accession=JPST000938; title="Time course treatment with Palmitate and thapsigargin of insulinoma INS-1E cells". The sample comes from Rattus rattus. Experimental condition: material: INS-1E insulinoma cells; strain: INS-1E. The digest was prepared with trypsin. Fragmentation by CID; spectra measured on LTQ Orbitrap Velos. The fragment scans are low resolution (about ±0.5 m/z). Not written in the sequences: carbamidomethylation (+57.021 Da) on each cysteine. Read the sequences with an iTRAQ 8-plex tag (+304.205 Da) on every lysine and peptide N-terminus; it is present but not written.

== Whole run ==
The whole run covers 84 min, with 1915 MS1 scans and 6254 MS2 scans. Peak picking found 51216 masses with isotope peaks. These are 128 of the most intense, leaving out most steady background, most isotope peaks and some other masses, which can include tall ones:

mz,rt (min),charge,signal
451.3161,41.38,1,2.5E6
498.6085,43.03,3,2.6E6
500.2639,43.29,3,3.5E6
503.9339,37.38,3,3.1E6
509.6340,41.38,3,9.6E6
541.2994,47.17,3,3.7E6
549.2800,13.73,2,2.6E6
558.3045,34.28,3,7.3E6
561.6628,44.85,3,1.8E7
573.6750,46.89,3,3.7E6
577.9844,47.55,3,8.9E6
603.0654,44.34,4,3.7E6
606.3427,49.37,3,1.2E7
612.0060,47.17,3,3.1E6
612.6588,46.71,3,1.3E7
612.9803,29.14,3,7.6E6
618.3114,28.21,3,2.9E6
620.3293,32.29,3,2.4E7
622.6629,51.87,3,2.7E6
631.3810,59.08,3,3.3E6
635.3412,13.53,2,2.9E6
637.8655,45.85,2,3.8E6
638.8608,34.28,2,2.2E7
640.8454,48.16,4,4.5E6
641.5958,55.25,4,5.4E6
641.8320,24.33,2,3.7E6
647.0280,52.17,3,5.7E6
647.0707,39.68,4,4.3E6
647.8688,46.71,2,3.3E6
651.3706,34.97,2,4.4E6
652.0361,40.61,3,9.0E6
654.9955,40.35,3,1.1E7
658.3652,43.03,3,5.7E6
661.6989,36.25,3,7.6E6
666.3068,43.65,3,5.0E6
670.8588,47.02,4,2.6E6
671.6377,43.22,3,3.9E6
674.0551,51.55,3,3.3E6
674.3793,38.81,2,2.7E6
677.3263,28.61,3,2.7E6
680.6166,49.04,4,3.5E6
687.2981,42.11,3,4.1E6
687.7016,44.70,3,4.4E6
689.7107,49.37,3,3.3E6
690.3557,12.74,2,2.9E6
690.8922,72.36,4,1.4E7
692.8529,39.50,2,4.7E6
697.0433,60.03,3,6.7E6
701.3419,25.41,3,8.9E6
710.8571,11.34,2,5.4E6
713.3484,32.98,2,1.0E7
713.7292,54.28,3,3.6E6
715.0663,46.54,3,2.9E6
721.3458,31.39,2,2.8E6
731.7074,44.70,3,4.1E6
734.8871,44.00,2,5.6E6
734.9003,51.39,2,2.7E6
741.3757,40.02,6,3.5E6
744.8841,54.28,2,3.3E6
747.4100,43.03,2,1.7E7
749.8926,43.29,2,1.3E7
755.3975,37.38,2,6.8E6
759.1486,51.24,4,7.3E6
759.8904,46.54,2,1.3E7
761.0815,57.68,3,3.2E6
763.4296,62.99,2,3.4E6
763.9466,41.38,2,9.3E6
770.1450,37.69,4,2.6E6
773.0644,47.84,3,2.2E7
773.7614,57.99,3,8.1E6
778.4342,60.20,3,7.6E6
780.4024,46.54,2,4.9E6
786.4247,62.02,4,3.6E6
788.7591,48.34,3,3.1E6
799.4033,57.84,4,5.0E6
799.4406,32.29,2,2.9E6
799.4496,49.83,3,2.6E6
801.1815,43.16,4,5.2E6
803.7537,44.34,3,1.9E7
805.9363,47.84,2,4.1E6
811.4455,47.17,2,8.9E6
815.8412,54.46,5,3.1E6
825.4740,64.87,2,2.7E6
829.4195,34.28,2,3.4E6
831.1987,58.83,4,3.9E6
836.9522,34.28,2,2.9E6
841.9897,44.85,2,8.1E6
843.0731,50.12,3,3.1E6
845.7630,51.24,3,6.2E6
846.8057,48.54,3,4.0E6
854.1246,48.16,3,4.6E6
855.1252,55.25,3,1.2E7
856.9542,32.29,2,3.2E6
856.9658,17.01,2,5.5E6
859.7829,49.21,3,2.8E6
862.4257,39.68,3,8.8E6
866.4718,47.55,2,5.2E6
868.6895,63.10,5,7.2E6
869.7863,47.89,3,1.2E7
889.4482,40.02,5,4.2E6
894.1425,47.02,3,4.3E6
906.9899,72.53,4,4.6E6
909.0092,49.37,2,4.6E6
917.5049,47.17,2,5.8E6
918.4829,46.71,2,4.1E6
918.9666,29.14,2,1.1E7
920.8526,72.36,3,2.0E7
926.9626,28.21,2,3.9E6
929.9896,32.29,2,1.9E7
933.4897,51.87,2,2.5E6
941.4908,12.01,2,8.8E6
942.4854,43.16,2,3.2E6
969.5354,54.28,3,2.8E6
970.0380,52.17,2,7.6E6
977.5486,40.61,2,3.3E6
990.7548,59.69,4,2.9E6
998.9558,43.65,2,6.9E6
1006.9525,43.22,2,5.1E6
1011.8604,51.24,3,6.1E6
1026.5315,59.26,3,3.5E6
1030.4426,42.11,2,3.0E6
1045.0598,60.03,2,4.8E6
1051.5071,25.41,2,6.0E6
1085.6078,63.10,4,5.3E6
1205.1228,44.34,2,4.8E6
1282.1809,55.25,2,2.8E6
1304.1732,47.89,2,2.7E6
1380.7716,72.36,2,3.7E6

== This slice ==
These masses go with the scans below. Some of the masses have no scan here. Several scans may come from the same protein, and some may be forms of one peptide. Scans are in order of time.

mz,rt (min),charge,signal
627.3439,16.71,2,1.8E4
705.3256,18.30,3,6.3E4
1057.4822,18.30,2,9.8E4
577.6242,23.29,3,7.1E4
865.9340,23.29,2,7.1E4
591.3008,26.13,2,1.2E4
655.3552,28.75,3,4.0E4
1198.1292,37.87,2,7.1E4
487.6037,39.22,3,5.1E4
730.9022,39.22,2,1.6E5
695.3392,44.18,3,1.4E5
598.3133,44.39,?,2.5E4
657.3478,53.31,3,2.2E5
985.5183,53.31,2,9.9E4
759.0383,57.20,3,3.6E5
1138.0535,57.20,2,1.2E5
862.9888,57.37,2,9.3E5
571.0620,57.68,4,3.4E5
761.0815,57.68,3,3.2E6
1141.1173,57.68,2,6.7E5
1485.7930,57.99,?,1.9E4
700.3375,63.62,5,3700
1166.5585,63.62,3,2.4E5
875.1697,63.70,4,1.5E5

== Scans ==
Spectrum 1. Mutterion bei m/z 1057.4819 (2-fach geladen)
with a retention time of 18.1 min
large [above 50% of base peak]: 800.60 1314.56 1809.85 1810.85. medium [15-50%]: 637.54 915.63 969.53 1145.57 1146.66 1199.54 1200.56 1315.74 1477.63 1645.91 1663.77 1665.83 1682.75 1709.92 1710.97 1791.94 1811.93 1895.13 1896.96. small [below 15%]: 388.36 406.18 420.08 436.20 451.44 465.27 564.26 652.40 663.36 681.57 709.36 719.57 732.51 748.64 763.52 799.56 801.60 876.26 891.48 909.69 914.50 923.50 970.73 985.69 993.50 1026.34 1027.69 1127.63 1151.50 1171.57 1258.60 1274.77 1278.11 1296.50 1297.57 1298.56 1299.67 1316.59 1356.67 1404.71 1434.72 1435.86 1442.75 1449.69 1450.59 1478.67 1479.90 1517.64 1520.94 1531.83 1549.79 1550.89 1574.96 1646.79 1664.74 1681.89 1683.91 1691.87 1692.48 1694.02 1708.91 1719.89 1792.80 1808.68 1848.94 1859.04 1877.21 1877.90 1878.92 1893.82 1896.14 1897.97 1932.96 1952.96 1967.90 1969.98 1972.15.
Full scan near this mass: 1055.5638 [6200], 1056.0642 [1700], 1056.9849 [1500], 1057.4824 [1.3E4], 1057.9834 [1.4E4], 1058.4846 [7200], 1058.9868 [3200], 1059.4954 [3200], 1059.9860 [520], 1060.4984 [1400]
Suggested sequence: TCNCETEDYGEK
Confidence in the match: very strong, 99%
Other possibilities: none in contention
Protein: Heterogeneous nuclear ribonucleoprotein U (Hnrnpu, Q6IMY8, Rattus norvegicus)
Peak annotations:
451.44 → y1
637.54 → y3
800.60 → y4
915.63 → y5
1145.57 → y7
1274.77 → y8
1434.72 → y9
1708.91 → y11
406.18 → b1
969.53 → b5
1199.54 → b7
1314.56 → b8
1477.63 → b9
1663.77 → b11
1027.69 → y6-NH3
1127.63 → y7-H2O
1531.83 → y10-NH3
1691.87 → y11-NH3
663.36 → b3-NH3
1296.50 → b8-H2O
1517.64 → b10-NH3
652.40 → a3
1171.57 → a7
1449.69 → a9
801.60 → y4 iso1
970.73 → b5 iso1
1146.66 → y7 iso1
1200.56 → b7 iso1
1315.74 → b8 iso1
1435.86 → y9 iso1
1478.67 → b9 iso1
1664.74 → b11 iso1

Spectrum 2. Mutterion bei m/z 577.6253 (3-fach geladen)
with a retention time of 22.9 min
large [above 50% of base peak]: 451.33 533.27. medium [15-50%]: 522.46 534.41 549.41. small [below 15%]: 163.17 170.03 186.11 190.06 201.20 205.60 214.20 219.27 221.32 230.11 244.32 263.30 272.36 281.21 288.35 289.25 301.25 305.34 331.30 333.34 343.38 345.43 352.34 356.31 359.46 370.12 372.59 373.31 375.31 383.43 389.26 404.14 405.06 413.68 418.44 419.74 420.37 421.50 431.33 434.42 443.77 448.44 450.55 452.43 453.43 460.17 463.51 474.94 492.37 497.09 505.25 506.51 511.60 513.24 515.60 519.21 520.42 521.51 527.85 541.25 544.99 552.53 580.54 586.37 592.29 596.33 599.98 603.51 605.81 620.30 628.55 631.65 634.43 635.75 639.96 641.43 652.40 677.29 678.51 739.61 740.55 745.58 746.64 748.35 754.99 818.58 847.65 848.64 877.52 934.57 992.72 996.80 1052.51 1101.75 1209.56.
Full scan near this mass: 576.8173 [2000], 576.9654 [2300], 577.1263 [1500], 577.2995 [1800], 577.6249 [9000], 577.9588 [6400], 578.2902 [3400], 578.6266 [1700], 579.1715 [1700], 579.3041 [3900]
Suggested sequence: DIPDCSCGAK
Confidence in the match: very strong, 99%
Other possibilities: none in contention
Protein: Programmed cell death protein 2 (Pdcd2, P47816, Rattus norvegicus)
Peak annotations:
451.33 → y1
522.46 → y2
739.61 → y4
420.37 → b1
533.27 → b2
745.58 → b4
373.31 → b4^2
992.72 → b6
497.09 → b6^2
1209.56 → b8
452.43 → y1 iso1
534.41 → b2 iso1
740.55 → y4 iso1
746.64 → b4 iso1

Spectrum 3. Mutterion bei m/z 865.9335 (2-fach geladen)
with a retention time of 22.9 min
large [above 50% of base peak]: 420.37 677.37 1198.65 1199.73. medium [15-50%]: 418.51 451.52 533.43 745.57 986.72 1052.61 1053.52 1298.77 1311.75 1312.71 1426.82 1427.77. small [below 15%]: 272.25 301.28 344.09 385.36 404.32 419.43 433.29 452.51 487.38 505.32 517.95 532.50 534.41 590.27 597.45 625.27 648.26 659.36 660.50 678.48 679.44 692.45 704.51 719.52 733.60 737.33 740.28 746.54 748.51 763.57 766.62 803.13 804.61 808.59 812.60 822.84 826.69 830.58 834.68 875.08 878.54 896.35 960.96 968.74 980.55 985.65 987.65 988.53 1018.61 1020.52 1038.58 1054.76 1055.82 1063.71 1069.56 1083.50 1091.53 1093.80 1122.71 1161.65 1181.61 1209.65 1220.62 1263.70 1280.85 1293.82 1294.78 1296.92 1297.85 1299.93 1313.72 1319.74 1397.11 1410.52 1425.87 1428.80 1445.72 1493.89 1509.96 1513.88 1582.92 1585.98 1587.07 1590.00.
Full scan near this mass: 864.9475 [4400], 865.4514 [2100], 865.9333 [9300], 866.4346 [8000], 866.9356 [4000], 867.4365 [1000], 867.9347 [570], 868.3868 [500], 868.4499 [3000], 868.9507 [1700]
The same neutral mass as scan 2, at another charge and at about the same time. The peaks in common include scan 2's b1, b2, b4, b8 and y1.
Suggested sequence: DIPDCSCGAK
Confidence in the match: strong, 90%
Other possibilities: none in contention
Protein: Programmed cell death protein 2 (Pdcd2, P47816, Rattus norvegicus)
Peak annotations:
451.52 → y1
826.69 → y5
986.72 → y6
1198.65 → y8
1311.75 → y9
420.37 → b1
533.43 → b2
745.57 → b4
1209.65 → b8
808.59 → y5-H2O
1293.82 → y9-H2O
505.32 → a2 or y2-NH3
452.51 → y1 iso1
534.41 → b2 iso1
746.54 → b4 iso1
987.65 → y6 iso1
1199.73 → y8 iso1
1312.71 → y9 iso1

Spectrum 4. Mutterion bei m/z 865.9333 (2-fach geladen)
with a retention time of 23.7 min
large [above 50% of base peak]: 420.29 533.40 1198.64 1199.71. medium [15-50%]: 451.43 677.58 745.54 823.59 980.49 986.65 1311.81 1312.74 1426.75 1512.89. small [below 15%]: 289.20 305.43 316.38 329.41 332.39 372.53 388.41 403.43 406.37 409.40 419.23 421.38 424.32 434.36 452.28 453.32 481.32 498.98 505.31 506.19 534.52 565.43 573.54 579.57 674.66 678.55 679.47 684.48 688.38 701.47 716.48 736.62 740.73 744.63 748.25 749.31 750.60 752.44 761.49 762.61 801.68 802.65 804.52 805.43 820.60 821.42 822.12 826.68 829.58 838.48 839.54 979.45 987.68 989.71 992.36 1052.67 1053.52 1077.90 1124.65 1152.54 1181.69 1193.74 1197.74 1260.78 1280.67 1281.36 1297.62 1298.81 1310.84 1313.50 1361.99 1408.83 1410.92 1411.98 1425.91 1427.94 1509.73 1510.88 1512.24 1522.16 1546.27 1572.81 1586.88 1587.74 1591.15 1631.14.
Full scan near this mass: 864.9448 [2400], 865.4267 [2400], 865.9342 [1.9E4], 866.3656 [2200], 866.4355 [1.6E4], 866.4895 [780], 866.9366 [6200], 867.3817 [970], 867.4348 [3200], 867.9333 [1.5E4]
Same precursor as scan 3. The peaks in common include scan 3's b1, b2, b4, y1, y6, y8 and y9.
Suggested sequence: DIPDCSCGAK
Confidence in the match: very strong, 98%
Other possibilities: none in contention
Protein: Programmed cell death protein 2 (Pdcd2, P47816, Rattus norvegicus)
Peak annotations:
451.43 → y1
579.57 → y3
986.65 → y6
1198.64 → y8
1311.81 → y9
420.29 → b1
533.40 → b2
745.54 → b4
1152.54 → b7
1280.67 → b9
434.36 → y1-NH3
1124.65 → a7
505.31 → a2 or y2-NH3
421.38 → b1 iso1
452.28 → y1 iso1
534.52 → b2 iso1
987.68 → y6 iso1
1199.71 → y8 iso1

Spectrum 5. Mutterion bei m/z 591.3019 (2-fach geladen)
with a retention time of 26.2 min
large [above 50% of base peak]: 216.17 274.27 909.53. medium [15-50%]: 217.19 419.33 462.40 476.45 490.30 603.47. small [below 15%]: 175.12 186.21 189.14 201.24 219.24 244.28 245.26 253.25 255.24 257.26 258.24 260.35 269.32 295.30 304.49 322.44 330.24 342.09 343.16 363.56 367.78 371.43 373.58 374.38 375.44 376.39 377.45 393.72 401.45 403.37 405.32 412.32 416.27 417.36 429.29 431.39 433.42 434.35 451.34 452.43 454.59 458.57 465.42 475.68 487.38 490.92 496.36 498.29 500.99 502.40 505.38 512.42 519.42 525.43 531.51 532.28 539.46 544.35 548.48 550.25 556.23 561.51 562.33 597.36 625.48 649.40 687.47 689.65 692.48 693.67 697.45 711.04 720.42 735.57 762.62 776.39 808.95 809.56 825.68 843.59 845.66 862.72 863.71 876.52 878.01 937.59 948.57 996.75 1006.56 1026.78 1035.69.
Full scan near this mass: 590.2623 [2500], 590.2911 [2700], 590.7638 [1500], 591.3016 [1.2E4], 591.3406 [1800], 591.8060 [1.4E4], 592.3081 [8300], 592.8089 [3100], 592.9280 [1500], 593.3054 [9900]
Suggested sequence: none found

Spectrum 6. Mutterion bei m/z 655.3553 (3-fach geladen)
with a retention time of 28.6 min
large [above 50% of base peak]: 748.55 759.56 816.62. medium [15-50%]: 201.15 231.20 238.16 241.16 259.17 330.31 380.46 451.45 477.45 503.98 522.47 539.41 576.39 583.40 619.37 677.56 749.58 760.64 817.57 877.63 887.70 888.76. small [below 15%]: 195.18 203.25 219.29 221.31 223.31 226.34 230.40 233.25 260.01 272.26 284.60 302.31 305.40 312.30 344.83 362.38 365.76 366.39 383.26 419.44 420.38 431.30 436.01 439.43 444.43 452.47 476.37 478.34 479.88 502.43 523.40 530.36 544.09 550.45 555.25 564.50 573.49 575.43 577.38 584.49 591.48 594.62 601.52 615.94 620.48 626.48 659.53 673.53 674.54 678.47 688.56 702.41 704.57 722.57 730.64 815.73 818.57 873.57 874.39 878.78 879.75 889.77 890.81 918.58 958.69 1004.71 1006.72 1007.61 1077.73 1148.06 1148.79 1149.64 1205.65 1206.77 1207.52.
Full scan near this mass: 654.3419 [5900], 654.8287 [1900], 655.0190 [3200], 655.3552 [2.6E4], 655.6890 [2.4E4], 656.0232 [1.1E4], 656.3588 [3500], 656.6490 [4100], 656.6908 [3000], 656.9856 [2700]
Suggested sequence: GDVTAEEAAGAS(-h2o)PAK
Confidence in the match: strong, 90%
Other possibilities: none in contention
Protein: MARCKS-related protein (Marcksl1, Q9EPH2, Rattus norvegicus)
Peak annotations:
451.45 → y1
226.34 → y1^2
522.47 → y2
619.37 → y3
688.56 → y4
759.56 → y5
380.46 → y5^2
816.62 → y6
887.70 → y7
444.43 → y7^2
958.69 → y8
479.88 → y8^2
362.38 → b1
477.45 → b2
576.39 → b3
677.56 → b4
748.55 → b5
877.63 → b6
1006.72 → b7
503.98 → b7^2
1077.73 → b8
539.41 → b8^2
1148.79 → b9
1205.65 → b10
673.53 → b12^2
601.52 → y3-H2O
659.53 → b4-H2O
452.47 → y1 iso1
478.34 → b2 iso1
523.40 → y2 iso1
577.38 → b3 iso1
620.48 → y3 iso1
678.47 → b4 iso1
749.58 → b5 iso1
760.64 → y5 iso1
817.57 → y6 iso1
878.78 → b6 iso1
888.76 → y7 iso1
1007.61 → b7 iso1
1149.64 → b9 iso1
1206.77 → b10 iso1

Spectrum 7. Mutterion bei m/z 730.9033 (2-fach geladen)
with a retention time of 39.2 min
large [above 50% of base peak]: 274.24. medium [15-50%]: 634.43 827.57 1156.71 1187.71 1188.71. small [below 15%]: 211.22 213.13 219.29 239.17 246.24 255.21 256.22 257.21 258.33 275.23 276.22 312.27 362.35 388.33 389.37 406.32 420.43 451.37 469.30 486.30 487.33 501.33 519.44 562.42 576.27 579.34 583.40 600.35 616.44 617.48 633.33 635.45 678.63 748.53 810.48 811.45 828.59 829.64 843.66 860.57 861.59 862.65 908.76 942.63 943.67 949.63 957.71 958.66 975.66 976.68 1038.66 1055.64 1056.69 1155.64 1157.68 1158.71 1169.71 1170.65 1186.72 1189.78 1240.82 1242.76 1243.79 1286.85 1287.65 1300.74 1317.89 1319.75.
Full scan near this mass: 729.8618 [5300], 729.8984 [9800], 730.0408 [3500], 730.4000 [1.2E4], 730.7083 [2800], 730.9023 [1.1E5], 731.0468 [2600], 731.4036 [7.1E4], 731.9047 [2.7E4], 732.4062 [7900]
Suggested sequence: TLDNLNPDVR
Confidence in the match: very strong, 99%
Other possibilities: none in contention
Protein: Transcription initiation factor TFIID subunit 2 (Taf2, F1LNY6, Rattus norvegicus)
Peak annotations:
274.24 → y2
486.30 → y4
600.35 → y5
827.57 → y7
942.63 → y8
406.32 → b1
519.44 → b2
634.43 → b3
748.53 → b4
861.59 → b5
975.66 → b6
1187.71 → b8
256.22 → y2-H2O
257.21 → y2-NH3
469.30 → y4-NH3
583.40 → y5-NH3
616.44 → b3-H2O
957.71 → b6-H2O
1169.71 → b8-H2O
487.33 → y4 iso1
617.48 → b3-H2O iso1
635.45 → b3 iso1
828.59 → y7 iso1
862.65 → b5 iso1
943.67 → y8 iso1
976.68 → b6 iso1
1188.71 → b8 iso1

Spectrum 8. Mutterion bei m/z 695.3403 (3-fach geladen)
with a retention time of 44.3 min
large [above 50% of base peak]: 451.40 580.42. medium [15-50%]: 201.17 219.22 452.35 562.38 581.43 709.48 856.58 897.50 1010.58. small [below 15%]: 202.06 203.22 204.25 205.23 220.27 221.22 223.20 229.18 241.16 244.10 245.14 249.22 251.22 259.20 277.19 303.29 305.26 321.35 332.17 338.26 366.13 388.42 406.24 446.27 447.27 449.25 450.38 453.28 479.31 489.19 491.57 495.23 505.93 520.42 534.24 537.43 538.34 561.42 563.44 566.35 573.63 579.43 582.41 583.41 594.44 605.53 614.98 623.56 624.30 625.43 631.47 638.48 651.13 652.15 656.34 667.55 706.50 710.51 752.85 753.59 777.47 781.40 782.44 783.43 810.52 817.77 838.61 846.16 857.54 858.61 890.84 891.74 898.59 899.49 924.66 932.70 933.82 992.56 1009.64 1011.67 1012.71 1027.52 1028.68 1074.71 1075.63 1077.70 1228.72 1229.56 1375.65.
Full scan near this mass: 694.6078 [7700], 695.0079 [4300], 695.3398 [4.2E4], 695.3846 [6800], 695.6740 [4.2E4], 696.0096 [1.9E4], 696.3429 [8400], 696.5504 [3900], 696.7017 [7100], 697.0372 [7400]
Suggested sequence: M(ox)NESDIW(diox)FEEK
Confidence in the match: strong, 90%
Other possibilities: none in contention
Protein: Sorting nexin-1 (Snx1, Q99N27, Rattus norvegicus)
Peak annotations:
451.40 → y1
580.42 → y2
709.48 → y3
856.58 → y4
1074.71 → y5
594.44 → y6^2
566.35 → b2
782.44 → b4
897.50 → b5
449.25 → b5^2
1010.58 → b6
1228.72 → b7
614.98 → b7^2
1375.65 → b8
562.38 → y2-H2O
992.56 → b6-H2O
581.43 → y2 iso1
710.51 → y3 iso1
783.43 → b4 iso1
857.54 → y4 iso1
898.59 → b5 iso1
1011.67 → b6 iso1
1075.63 → y5 iso1
1229.56 → b7 iso1

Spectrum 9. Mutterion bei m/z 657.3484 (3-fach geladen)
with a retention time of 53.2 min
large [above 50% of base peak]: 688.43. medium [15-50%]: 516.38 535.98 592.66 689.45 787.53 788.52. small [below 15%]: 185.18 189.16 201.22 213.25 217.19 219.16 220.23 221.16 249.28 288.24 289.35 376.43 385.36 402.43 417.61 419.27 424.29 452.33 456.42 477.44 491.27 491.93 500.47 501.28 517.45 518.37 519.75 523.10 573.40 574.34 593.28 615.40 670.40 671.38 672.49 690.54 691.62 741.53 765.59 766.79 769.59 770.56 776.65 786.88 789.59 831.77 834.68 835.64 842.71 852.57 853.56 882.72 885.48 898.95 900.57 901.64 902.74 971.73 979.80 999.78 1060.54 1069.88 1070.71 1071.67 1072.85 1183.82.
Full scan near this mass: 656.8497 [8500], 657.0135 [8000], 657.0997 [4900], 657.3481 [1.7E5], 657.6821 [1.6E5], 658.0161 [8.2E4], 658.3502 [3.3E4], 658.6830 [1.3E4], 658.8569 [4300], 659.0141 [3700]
Suggested sequence: AM(ox)ELSFALVN(deam)GNNIR
Confidence in the match: moderate, 80%
Other possibilities: AM(ox)ELSFALVNGN(deam)NIR, very weak, 15%
These differ only in where the modification sits.
Protein: AP-1 complex subunit gamma (Ap1g1, A0A8I5Y697, Rattus norvegicus)
Peak annotations (first sequence):
288.24 → y2
516.38 → y4
573.40 → y5
688.43 → y6
787.53 → y7
900.57 → y8
376.43 → b1
765.59 → b4
852.57 → b5
1070.71 → b7
535.98 → b7^2
1183.82 → b8
592.66 → b8^2
670.40 → y6-H2O
517.45 → y4 iso1
574.34 → y5 iso1
689.45 → y6 iso1
766.79 → b4 iso1
788.52 → y7 iso1
901.64 → y8 iso1
1071.67 → b7 iso1

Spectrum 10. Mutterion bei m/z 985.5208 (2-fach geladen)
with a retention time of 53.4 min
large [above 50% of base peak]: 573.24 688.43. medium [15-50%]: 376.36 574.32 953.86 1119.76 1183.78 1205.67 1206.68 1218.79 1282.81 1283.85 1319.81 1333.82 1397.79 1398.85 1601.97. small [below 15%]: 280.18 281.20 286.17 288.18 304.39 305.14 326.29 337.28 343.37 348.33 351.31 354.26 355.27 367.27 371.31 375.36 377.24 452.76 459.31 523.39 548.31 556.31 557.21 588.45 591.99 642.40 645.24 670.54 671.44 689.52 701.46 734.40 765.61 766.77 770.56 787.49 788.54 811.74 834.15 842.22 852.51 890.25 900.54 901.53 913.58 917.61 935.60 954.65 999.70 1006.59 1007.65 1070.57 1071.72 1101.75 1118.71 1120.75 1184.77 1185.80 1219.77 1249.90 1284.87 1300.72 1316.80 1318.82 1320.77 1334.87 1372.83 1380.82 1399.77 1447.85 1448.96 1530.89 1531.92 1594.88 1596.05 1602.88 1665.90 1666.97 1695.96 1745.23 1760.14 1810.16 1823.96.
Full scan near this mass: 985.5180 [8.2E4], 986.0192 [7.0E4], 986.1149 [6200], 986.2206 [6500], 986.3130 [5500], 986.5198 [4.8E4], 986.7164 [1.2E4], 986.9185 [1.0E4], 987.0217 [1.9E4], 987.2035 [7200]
Suggested sequence: AM(ox)ELSFALVN(deam)GNNIR
Confidence in the match: very strong, 98%
Other possibilities: none in contention
Protein: AP-1 complex subunit gamma (Ap1g1, A0A8I5Y697, Rattus norvegicus)
Peak annotations:
288.18 → y2
573.24 → y5
688.43 → y6
787.49 → y7
900.54 → y8
1118.71 → y10
1205.67 → y11
1318.82 → y12
1447.85 → y13
1594.88 → y14
376.36 → b1
523.39 → b2
765.61 → b4
852.51 → b5
999.70 → b6
1070.57 → b7
1183.78 → b8
1282.81 → b9
1397.79 → b10
556.31 → y5-NH3
671.44 → y6-NH3
770.56 → y7-NH3
1300.72 → y12-H2O
1380.82 → b10-NH3
1665.90 → b13-NH3
348.33 → a1
377.24 → b1 iso1
557.21 → y5-NH3 iso1
574.32 → y5 iso1
689.52 → y6 iso1
766.77 → b4 iso1
788.54 → y7 iso1
901.53 → y8 iso1
1071.72 → b7 iso1
1184.77 → b8 iso1
1596.05 → y14 iso1
1666.97 → b13-NH3 iso1

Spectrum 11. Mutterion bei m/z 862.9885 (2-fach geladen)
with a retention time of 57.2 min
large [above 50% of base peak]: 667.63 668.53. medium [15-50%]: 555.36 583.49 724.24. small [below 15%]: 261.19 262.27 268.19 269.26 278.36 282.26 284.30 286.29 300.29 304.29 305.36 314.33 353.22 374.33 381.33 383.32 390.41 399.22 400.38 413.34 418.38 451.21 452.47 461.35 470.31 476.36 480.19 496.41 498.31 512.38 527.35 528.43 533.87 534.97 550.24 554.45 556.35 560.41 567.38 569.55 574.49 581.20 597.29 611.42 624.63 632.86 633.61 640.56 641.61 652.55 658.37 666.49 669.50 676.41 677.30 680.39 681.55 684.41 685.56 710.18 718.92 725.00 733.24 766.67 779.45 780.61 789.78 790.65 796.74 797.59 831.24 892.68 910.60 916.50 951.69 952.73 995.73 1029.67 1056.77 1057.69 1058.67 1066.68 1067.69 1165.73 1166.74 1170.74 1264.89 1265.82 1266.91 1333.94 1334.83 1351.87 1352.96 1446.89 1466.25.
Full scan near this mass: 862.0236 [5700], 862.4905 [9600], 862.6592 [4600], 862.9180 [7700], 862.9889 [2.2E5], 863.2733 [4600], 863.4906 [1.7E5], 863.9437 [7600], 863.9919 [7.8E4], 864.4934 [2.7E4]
Suggested sequence: LHLPADDVVSIIE
Confidence in the match: very strong, 99%
Other possibilities: none in contention
Protein: Neurosecretory protein VGF (Vgf, P20156, Rattus norvegicus)
Peak annotations:
261.19 → y2
1057.69 → y10
418.38 → b1
555.36 → b2
951.69 → b6
1066.68 → b7
533.87 → b7^2
1165.73 → b8
583.49 → b8^2
1264.89 → b9
632.86 → b9^2
1351.87 → b10
676.41 → b10^2
1333.94 → b10-H2O
667.63 → b10-H2O^2
724.24 → b11-H2O^2
527.35 → a2
640.56 → a3
556.35 → b2 iso1
952.73 → b6 iso1
1058.67 → y10 iso1
1067.69 → b7 iso1
1166.74 → b8 iso1
1265.82 → b9 iso1
1352.96 → b10 iso1

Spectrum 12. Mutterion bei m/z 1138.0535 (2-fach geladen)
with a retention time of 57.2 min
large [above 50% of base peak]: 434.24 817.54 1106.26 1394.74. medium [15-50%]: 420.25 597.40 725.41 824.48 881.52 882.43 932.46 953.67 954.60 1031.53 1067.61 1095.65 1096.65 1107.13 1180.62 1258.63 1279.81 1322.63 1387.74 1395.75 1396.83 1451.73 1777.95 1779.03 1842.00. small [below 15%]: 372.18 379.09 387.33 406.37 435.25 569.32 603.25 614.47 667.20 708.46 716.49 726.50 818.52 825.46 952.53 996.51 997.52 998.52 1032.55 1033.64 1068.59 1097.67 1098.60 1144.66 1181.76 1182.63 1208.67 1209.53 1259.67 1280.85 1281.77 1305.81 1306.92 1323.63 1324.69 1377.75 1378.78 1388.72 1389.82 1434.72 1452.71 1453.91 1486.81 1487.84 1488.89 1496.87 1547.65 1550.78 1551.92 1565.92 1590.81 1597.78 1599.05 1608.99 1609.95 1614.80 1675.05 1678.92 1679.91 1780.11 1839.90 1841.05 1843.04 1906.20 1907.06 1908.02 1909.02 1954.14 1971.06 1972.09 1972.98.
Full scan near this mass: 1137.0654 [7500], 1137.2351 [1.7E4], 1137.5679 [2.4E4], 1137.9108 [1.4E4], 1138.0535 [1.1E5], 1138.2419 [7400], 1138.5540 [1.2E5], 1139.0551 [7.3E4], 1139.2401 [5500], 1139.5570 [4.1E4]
Suggested sequence: EYQVENIVDTLCANM(ox)R
Confidence in the match: very strong, 99%
Other possibilities: none in contention
Protein: Cullin-associated NEDD8-dissociated protein 2 (Cand2, Q9R0L4, Rattus norvegicus)
Peak annotations:
667.20 → y5
881.52 → y7
996.51 → y8
1095.65 → y9
1208.67 → y10
1322.63 → y11
1451.73 → y12
1550.78 → y13
1678.92 → y14
1842.00 → y15
434.24 → b1
597.40 → b2
725.41 → b3
824.48 → b4
953.67 → b5
1067.61 → b6
1180.62 → b7
1279.81 → b8
1394.74 → b9
1608.99 → b11
1839.90 → b13
1954.14 → b14
1305.81 → y11-NH3
1434.72 → y12-NH3
708.46 → b3-NH3
1377.75 → b9-NH3
1590.81 → b11-H2O
406.37 → a1
569.32 → a2
435.25 → b1 iso1
726.50 → b3 iso1
825.46 → b4 iso1
882.43 → y7 iso1
954.60 → b5 iso1
1068.59 → b6 iso1
1096.65 → y9 iso1
1181.76 → b7 iso1
1209.53 → y10 iso1
1280.85 → b8 iso1
1323.63 → y11 iso1
1378.78 → b9-NH3 iso1
1395.75 → b9 iso1
1452.71 → y12 iso1
1551.92 → y13 iso1
1609.95 → b11 iso1
1679.91 → y14 iso1
1841.05 → b13 iso1
1843.04 → y15 iso1

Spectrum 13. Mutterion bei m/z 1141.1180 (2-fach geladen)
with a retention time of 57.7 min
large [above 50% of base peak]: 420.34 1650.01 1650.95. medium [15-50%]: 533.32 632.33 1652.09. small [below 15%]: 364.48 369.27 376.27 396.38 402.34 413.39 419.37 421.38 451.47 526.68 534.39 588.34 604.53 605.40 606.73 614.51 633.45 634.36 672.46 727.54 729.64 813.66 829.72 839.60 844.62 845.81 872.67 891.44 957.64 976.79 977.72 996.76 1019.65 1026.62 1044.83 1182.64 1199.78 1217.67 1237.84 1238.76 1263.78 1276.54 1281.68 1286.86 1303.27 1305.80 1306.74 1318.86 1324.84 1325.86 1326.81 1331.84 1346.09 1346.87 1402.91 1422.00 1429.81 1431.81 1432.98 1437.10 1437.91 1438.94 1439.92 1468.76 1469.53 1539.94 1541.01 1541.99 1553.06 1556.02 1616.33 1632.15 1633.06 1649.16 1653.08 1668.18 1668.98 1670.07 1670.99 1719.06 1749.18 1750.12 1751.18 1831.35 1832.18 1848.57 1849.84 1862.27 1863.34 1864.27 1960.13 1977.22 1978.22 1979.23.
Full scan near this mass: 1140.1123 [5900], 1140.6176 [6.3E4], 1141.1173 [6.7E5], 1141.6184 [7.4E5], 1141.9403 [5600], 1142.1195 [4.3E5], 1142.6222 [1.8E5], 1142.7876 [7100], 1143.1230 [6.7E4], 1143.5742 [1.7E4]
Suggested sequence: DLVPDLSNFYAQYK
Confidence in the match: very strong, 99%
Other possibilities: none in contention
Protein: Succinate dehydrogenase [ubiquinone] iron-sulfur subunit, mitochondrial (Sdhb, P21913, Rattus norvegicus)
Peak annotations:
451.47 → y1
813.66 → y4
976.79 → y5
1237.84 → y7
1324.84 → y8
1437.91 → y9
1650.01 → y11
1749.18 → y12
1862.27 → y13
420.34 → b1
533.32 → b2
632.33 → b3
844.62 → b5
957.64 → b6
1044.83 → b7
1305.80 → b9
1468.76 → b10
1539.94 → b11
1026.62 → b7-H2O
604.53 → a3
421.38 → b1 iso1
534.39 → b2 iso1
633.45 → b3 iso1
845.81 → b5 iso1
977.72 → y5 iso1
1325.86 → y8 iso1
1438.94 → y9 iso1
1541.01 → b11 iso1
1650.95 → y11 iso1

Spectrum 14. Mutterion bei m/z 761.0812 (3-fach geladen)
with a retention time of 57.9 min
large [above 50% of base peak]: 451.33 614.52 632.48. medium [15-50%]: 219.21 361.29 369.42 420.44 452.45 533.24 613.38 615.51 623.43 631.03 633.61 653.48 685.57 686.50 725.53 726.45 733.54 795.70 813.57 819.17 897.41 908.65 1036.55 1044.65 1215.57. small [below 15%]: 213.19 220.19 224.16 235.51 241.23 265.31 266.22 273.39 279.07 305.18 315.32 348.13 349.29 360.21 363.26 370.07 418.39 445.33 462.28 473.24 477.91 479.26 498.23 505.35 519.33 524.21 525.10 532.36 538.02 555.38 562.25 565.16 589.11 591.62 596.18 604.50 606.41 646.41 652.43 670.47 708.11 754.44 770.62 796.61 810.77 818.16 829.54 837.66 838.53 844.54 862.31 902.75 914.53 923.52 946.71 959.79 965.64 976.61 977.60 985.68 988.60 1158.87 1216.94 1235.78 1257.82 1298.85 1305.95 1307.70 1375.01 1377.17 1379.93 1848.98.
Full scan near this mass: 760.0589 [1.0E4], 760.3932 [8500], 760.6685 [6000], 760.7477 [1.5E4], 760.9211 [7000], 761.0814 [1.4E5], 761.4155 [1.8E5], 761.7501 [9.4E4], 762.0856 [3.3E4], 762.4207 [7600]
Same neutral mass as scan 13, at another charge and at about the same time. Shared peaks include that scan's b2, b3, b5, b7, b9, y1, y4 and y5.
Suggested sequence: DLVPDLSNFYAQYK
Confidence in the match: very strong, 99%
Other possibilities: none in contention
Protein: Succinate dehydrogenase [ubiquinone] iron-sulfur subunit, mitochondrial (Sdhb, P21913, Rattus norvegicus)
Peak annotations:
451.33 → y1
614.52 → y2
813.57 → y4
976.61 → y5
420.44 → b1
533.24 → b2
632.48 → b3
844.54 → b5
1044.65 → b7
1158.87 → b8
1305.95 → b9
653.48 → b9^2
770.62 → b11^2
725.53 → y3-NH3
1307.70 → y8-NH3
505.35 → a2
604.50 → a3
452.45 → y1 iso1
615.51 → y2 iso1
633.61 → b3 iso1
977.60 → y5 iso1

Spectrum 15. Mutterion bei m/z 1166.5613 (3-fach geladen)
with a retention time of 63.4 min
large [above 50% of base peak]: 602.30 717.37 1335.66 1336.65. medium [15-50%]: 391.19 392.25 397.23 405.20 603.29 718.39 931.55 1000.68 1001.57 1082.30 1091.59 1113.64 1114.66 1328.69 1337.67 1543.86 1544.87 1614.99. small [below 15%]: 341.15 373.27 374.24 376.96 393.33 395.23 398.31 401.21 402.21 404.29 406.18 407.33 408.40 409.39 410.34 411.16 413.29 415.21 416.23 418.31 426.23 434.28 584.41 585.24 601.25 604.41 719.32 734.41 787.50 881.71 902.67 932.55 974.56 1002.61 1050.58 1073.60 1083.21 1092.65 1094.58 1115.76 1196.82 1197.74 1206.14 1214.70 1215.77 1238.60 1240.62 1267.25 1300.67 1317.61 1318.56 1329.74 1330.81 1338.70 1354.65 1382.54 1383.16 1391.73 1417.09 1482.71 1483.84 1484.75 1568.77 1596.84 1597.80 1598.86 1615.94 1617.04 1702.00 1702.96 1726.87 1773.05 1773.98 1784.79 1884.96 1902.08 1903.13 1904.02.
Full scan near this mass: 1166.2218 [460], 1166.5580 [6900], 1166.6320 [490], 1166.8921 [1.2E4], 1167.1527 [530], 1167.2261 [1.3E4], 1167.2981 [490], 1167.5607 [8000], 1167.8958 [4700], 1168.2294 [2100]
Suggested sequence: STFFNVLTNSQASAENFPFCTIDPNESR
Confidence in the match: very strong, 99%
Other possibilities: none in contention
Protein: Obg-like ATPase 1 (Ola1, A0JPJ7, Rattus norvegicus)
Peak annotations:
391.19 → y3
602.30 → y5
717.37 → y6
931.55 → y8
1091.59 → y9
1238.60 → y10
1335.66 → y11
1482.71 → y12
392.25 → b1
787.50 → b4
1000.68 → b6
1113.64 → b7
1214.70 → b8
1328.69 → b9
1543.86 → b11
1614.99 → b12
1702.00 → b13
1773.05 → b14
1902.08 → b15
1082.30 → b17^2
373.27 → y3-H2O
584.41 → y5-H2O
1317.61 → y11-H2O
1240.62 → y22-H2O^2
1544.87 → y27-H2O^2
1884.96 → b15-NH3
393.33 → b1 iso1
585.24 → y5-H2O iso1
603.29 → y5 iso1
718.39 → y6 iso1
932.55 → y8 iso1
1001.57 → b6 iso1
1092.65 → y9 iso1
1114.66 → b7 iso1
1215.77 → b8 iso1
1329.74 → b9 iso1
1336.65 → y11 iso1
1483.84 → y12 iso1
1615.94 → b12 iso1
1773.98 → b14 iso1

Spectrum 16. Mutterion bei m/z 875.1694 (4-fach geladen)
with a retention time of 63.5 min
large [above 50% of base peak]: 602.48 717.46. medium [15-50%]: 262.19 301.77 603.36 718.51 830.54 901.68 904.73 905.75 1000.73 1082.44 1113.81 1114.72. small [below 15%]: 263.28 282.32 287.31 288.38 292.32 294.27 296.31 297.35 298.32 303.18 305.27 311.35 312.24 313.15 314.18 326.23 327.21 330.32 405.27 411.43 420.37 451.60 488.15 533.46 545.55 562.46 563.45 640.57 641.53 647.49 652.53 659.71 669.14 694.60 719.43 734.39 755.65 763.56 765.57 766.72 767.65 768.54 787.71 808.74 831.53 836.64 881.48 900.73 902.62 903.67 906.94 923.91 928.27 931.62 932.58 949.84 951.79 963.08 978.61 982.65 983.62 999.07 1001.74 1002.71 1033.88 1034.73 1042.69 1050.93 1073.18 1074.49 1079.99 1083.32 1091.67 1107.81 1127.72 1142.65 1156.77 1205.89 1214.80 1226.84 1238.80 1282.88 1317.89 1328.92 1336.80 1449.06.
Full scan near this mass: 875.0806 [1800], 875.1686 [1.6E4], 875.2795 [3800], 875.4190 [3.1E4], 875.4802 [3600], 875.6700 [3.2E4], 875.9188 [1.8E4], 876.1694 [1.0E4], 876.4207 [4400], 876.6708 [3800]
Same neutral mass as scan 15, in a different charge state and at about the same time. Recurring here: that scan's b8, b9, b17^2, y5, y6, y8, y9 and y10.
Suggested sequence: STFFNVLTNSQASAENFPFCTIDPNESR
Confidence in the match: very strong, 99%
Other possibilities: none in contention
Protein: Obg-like ATPase 1 (Ola1, A0JPJ7, Rattus norvegicus)
Peak annotations:
262.19 → y2
602.48 → y5
301.77 → y5^2
717.46 → y6
830.54 → y7
931.62 → y8
1091.67 → y9
1238.80 → y10
1142.65 → y20^2
640.57 → b3
787.71 → b4
901.68 → b5
451.60 → b5^2
1000.73 → b6
1113.81 → b7
1214.80 → b8
1328.92 → b9
951.79 → b15^2
1082.44 → b17^2
1449.06 → b23^2
982.65 → b6-H2O
641.53 → b3 iso1
718.51 → y6 iso1
831.53 → y7 iso1
902.62 → b5 iso1
932.58 → y8 iso1
1001.74 → b6 iso1
1114.72 → b7 iso1

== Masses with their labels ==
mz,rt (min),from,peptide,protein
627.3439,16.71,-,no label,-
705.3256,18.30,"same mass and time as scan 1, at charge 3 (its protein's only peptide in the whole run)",TCNCETEDYGEK,Hnrnpu (rests on one peptide)
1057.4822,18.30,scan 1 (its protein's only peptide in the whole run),TCNCETEDYGEK,Hnrnpu (rests on one peptide)
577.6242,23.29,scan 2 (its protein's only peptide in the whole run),DIPDCSCGAK,Pdcd2 (rests on one peptide)
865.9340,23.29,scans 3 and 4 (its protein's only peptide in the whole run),DIPDCSCGAK,Pdcd2 (rests on one peptide)
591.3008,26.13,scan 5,no label,-
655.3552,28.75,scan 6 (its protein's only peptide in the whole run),GDVTAEEAAGAS(-h2o)PAK,Marcksl1 (rests on one peptide)
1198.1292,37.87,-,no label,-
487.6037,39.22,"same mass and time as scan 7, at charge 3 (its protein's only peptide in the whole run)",TLDNLNPDVR,Taf2 (rests on one peptide)
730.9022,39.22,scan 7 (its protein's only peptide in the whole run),TLDNLNPDVR,Taf2 (rests on one peptide)
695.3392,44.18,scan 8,M(ox)NESDIW(diox)FEEK,Snx1
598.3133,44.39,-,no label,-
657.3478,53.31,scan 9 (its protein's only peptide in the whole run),AM(ox)ELSFALVN(deam)GNNIR (site uncertain),Ap1g1 (rests on one peptide)
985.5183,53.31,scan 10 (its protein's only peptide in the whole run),AM(ox)ELSFALVN(deam)GNNIR,Ap1g1 (rests on one peptide)
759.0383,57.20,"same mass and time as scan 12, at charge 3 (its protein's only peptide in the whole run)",EYQVENIVDTLCANM(ox)R,Cand2 (rests on one peptide)
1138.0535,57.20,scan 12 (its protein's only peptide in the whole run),EYQVENIVDTLCANM(ox)R,Cand2 (rests on one peptide)
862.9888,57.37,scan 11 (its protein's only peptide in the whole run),LHLPADDVVSIIE,Vgf (rests on one peptide)
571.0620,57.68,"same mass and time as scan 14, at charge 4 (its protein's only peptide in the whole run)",DLVPDLSNFYAQYK,Sdhb (rests on one peptide)
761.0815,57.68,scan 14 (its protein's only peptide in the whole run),DLVPDLSNFYAQYK,Sdhb (rests on one peptide)
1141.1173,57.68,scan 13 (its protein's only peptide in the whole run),DLVPDLSNFYAQYK,Sdhb (rests on one peptide)
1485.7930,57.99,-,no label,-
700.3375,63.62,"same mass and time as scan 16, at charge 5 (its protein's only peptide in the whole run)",STFFNVLTNSQASAENFPFCTIDPNESR,Ola1 (rests on one peptide)
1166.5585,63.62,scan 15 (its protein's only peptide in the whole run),STFFNVLTNSQASAENFPFCTIDPNESR,Ola1 (rests on one peptide)
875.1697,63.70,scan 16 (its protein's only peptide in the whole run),STFFNVLTNSQASAENFPFCTIDPNESR,Ola1 (rests on one peptide)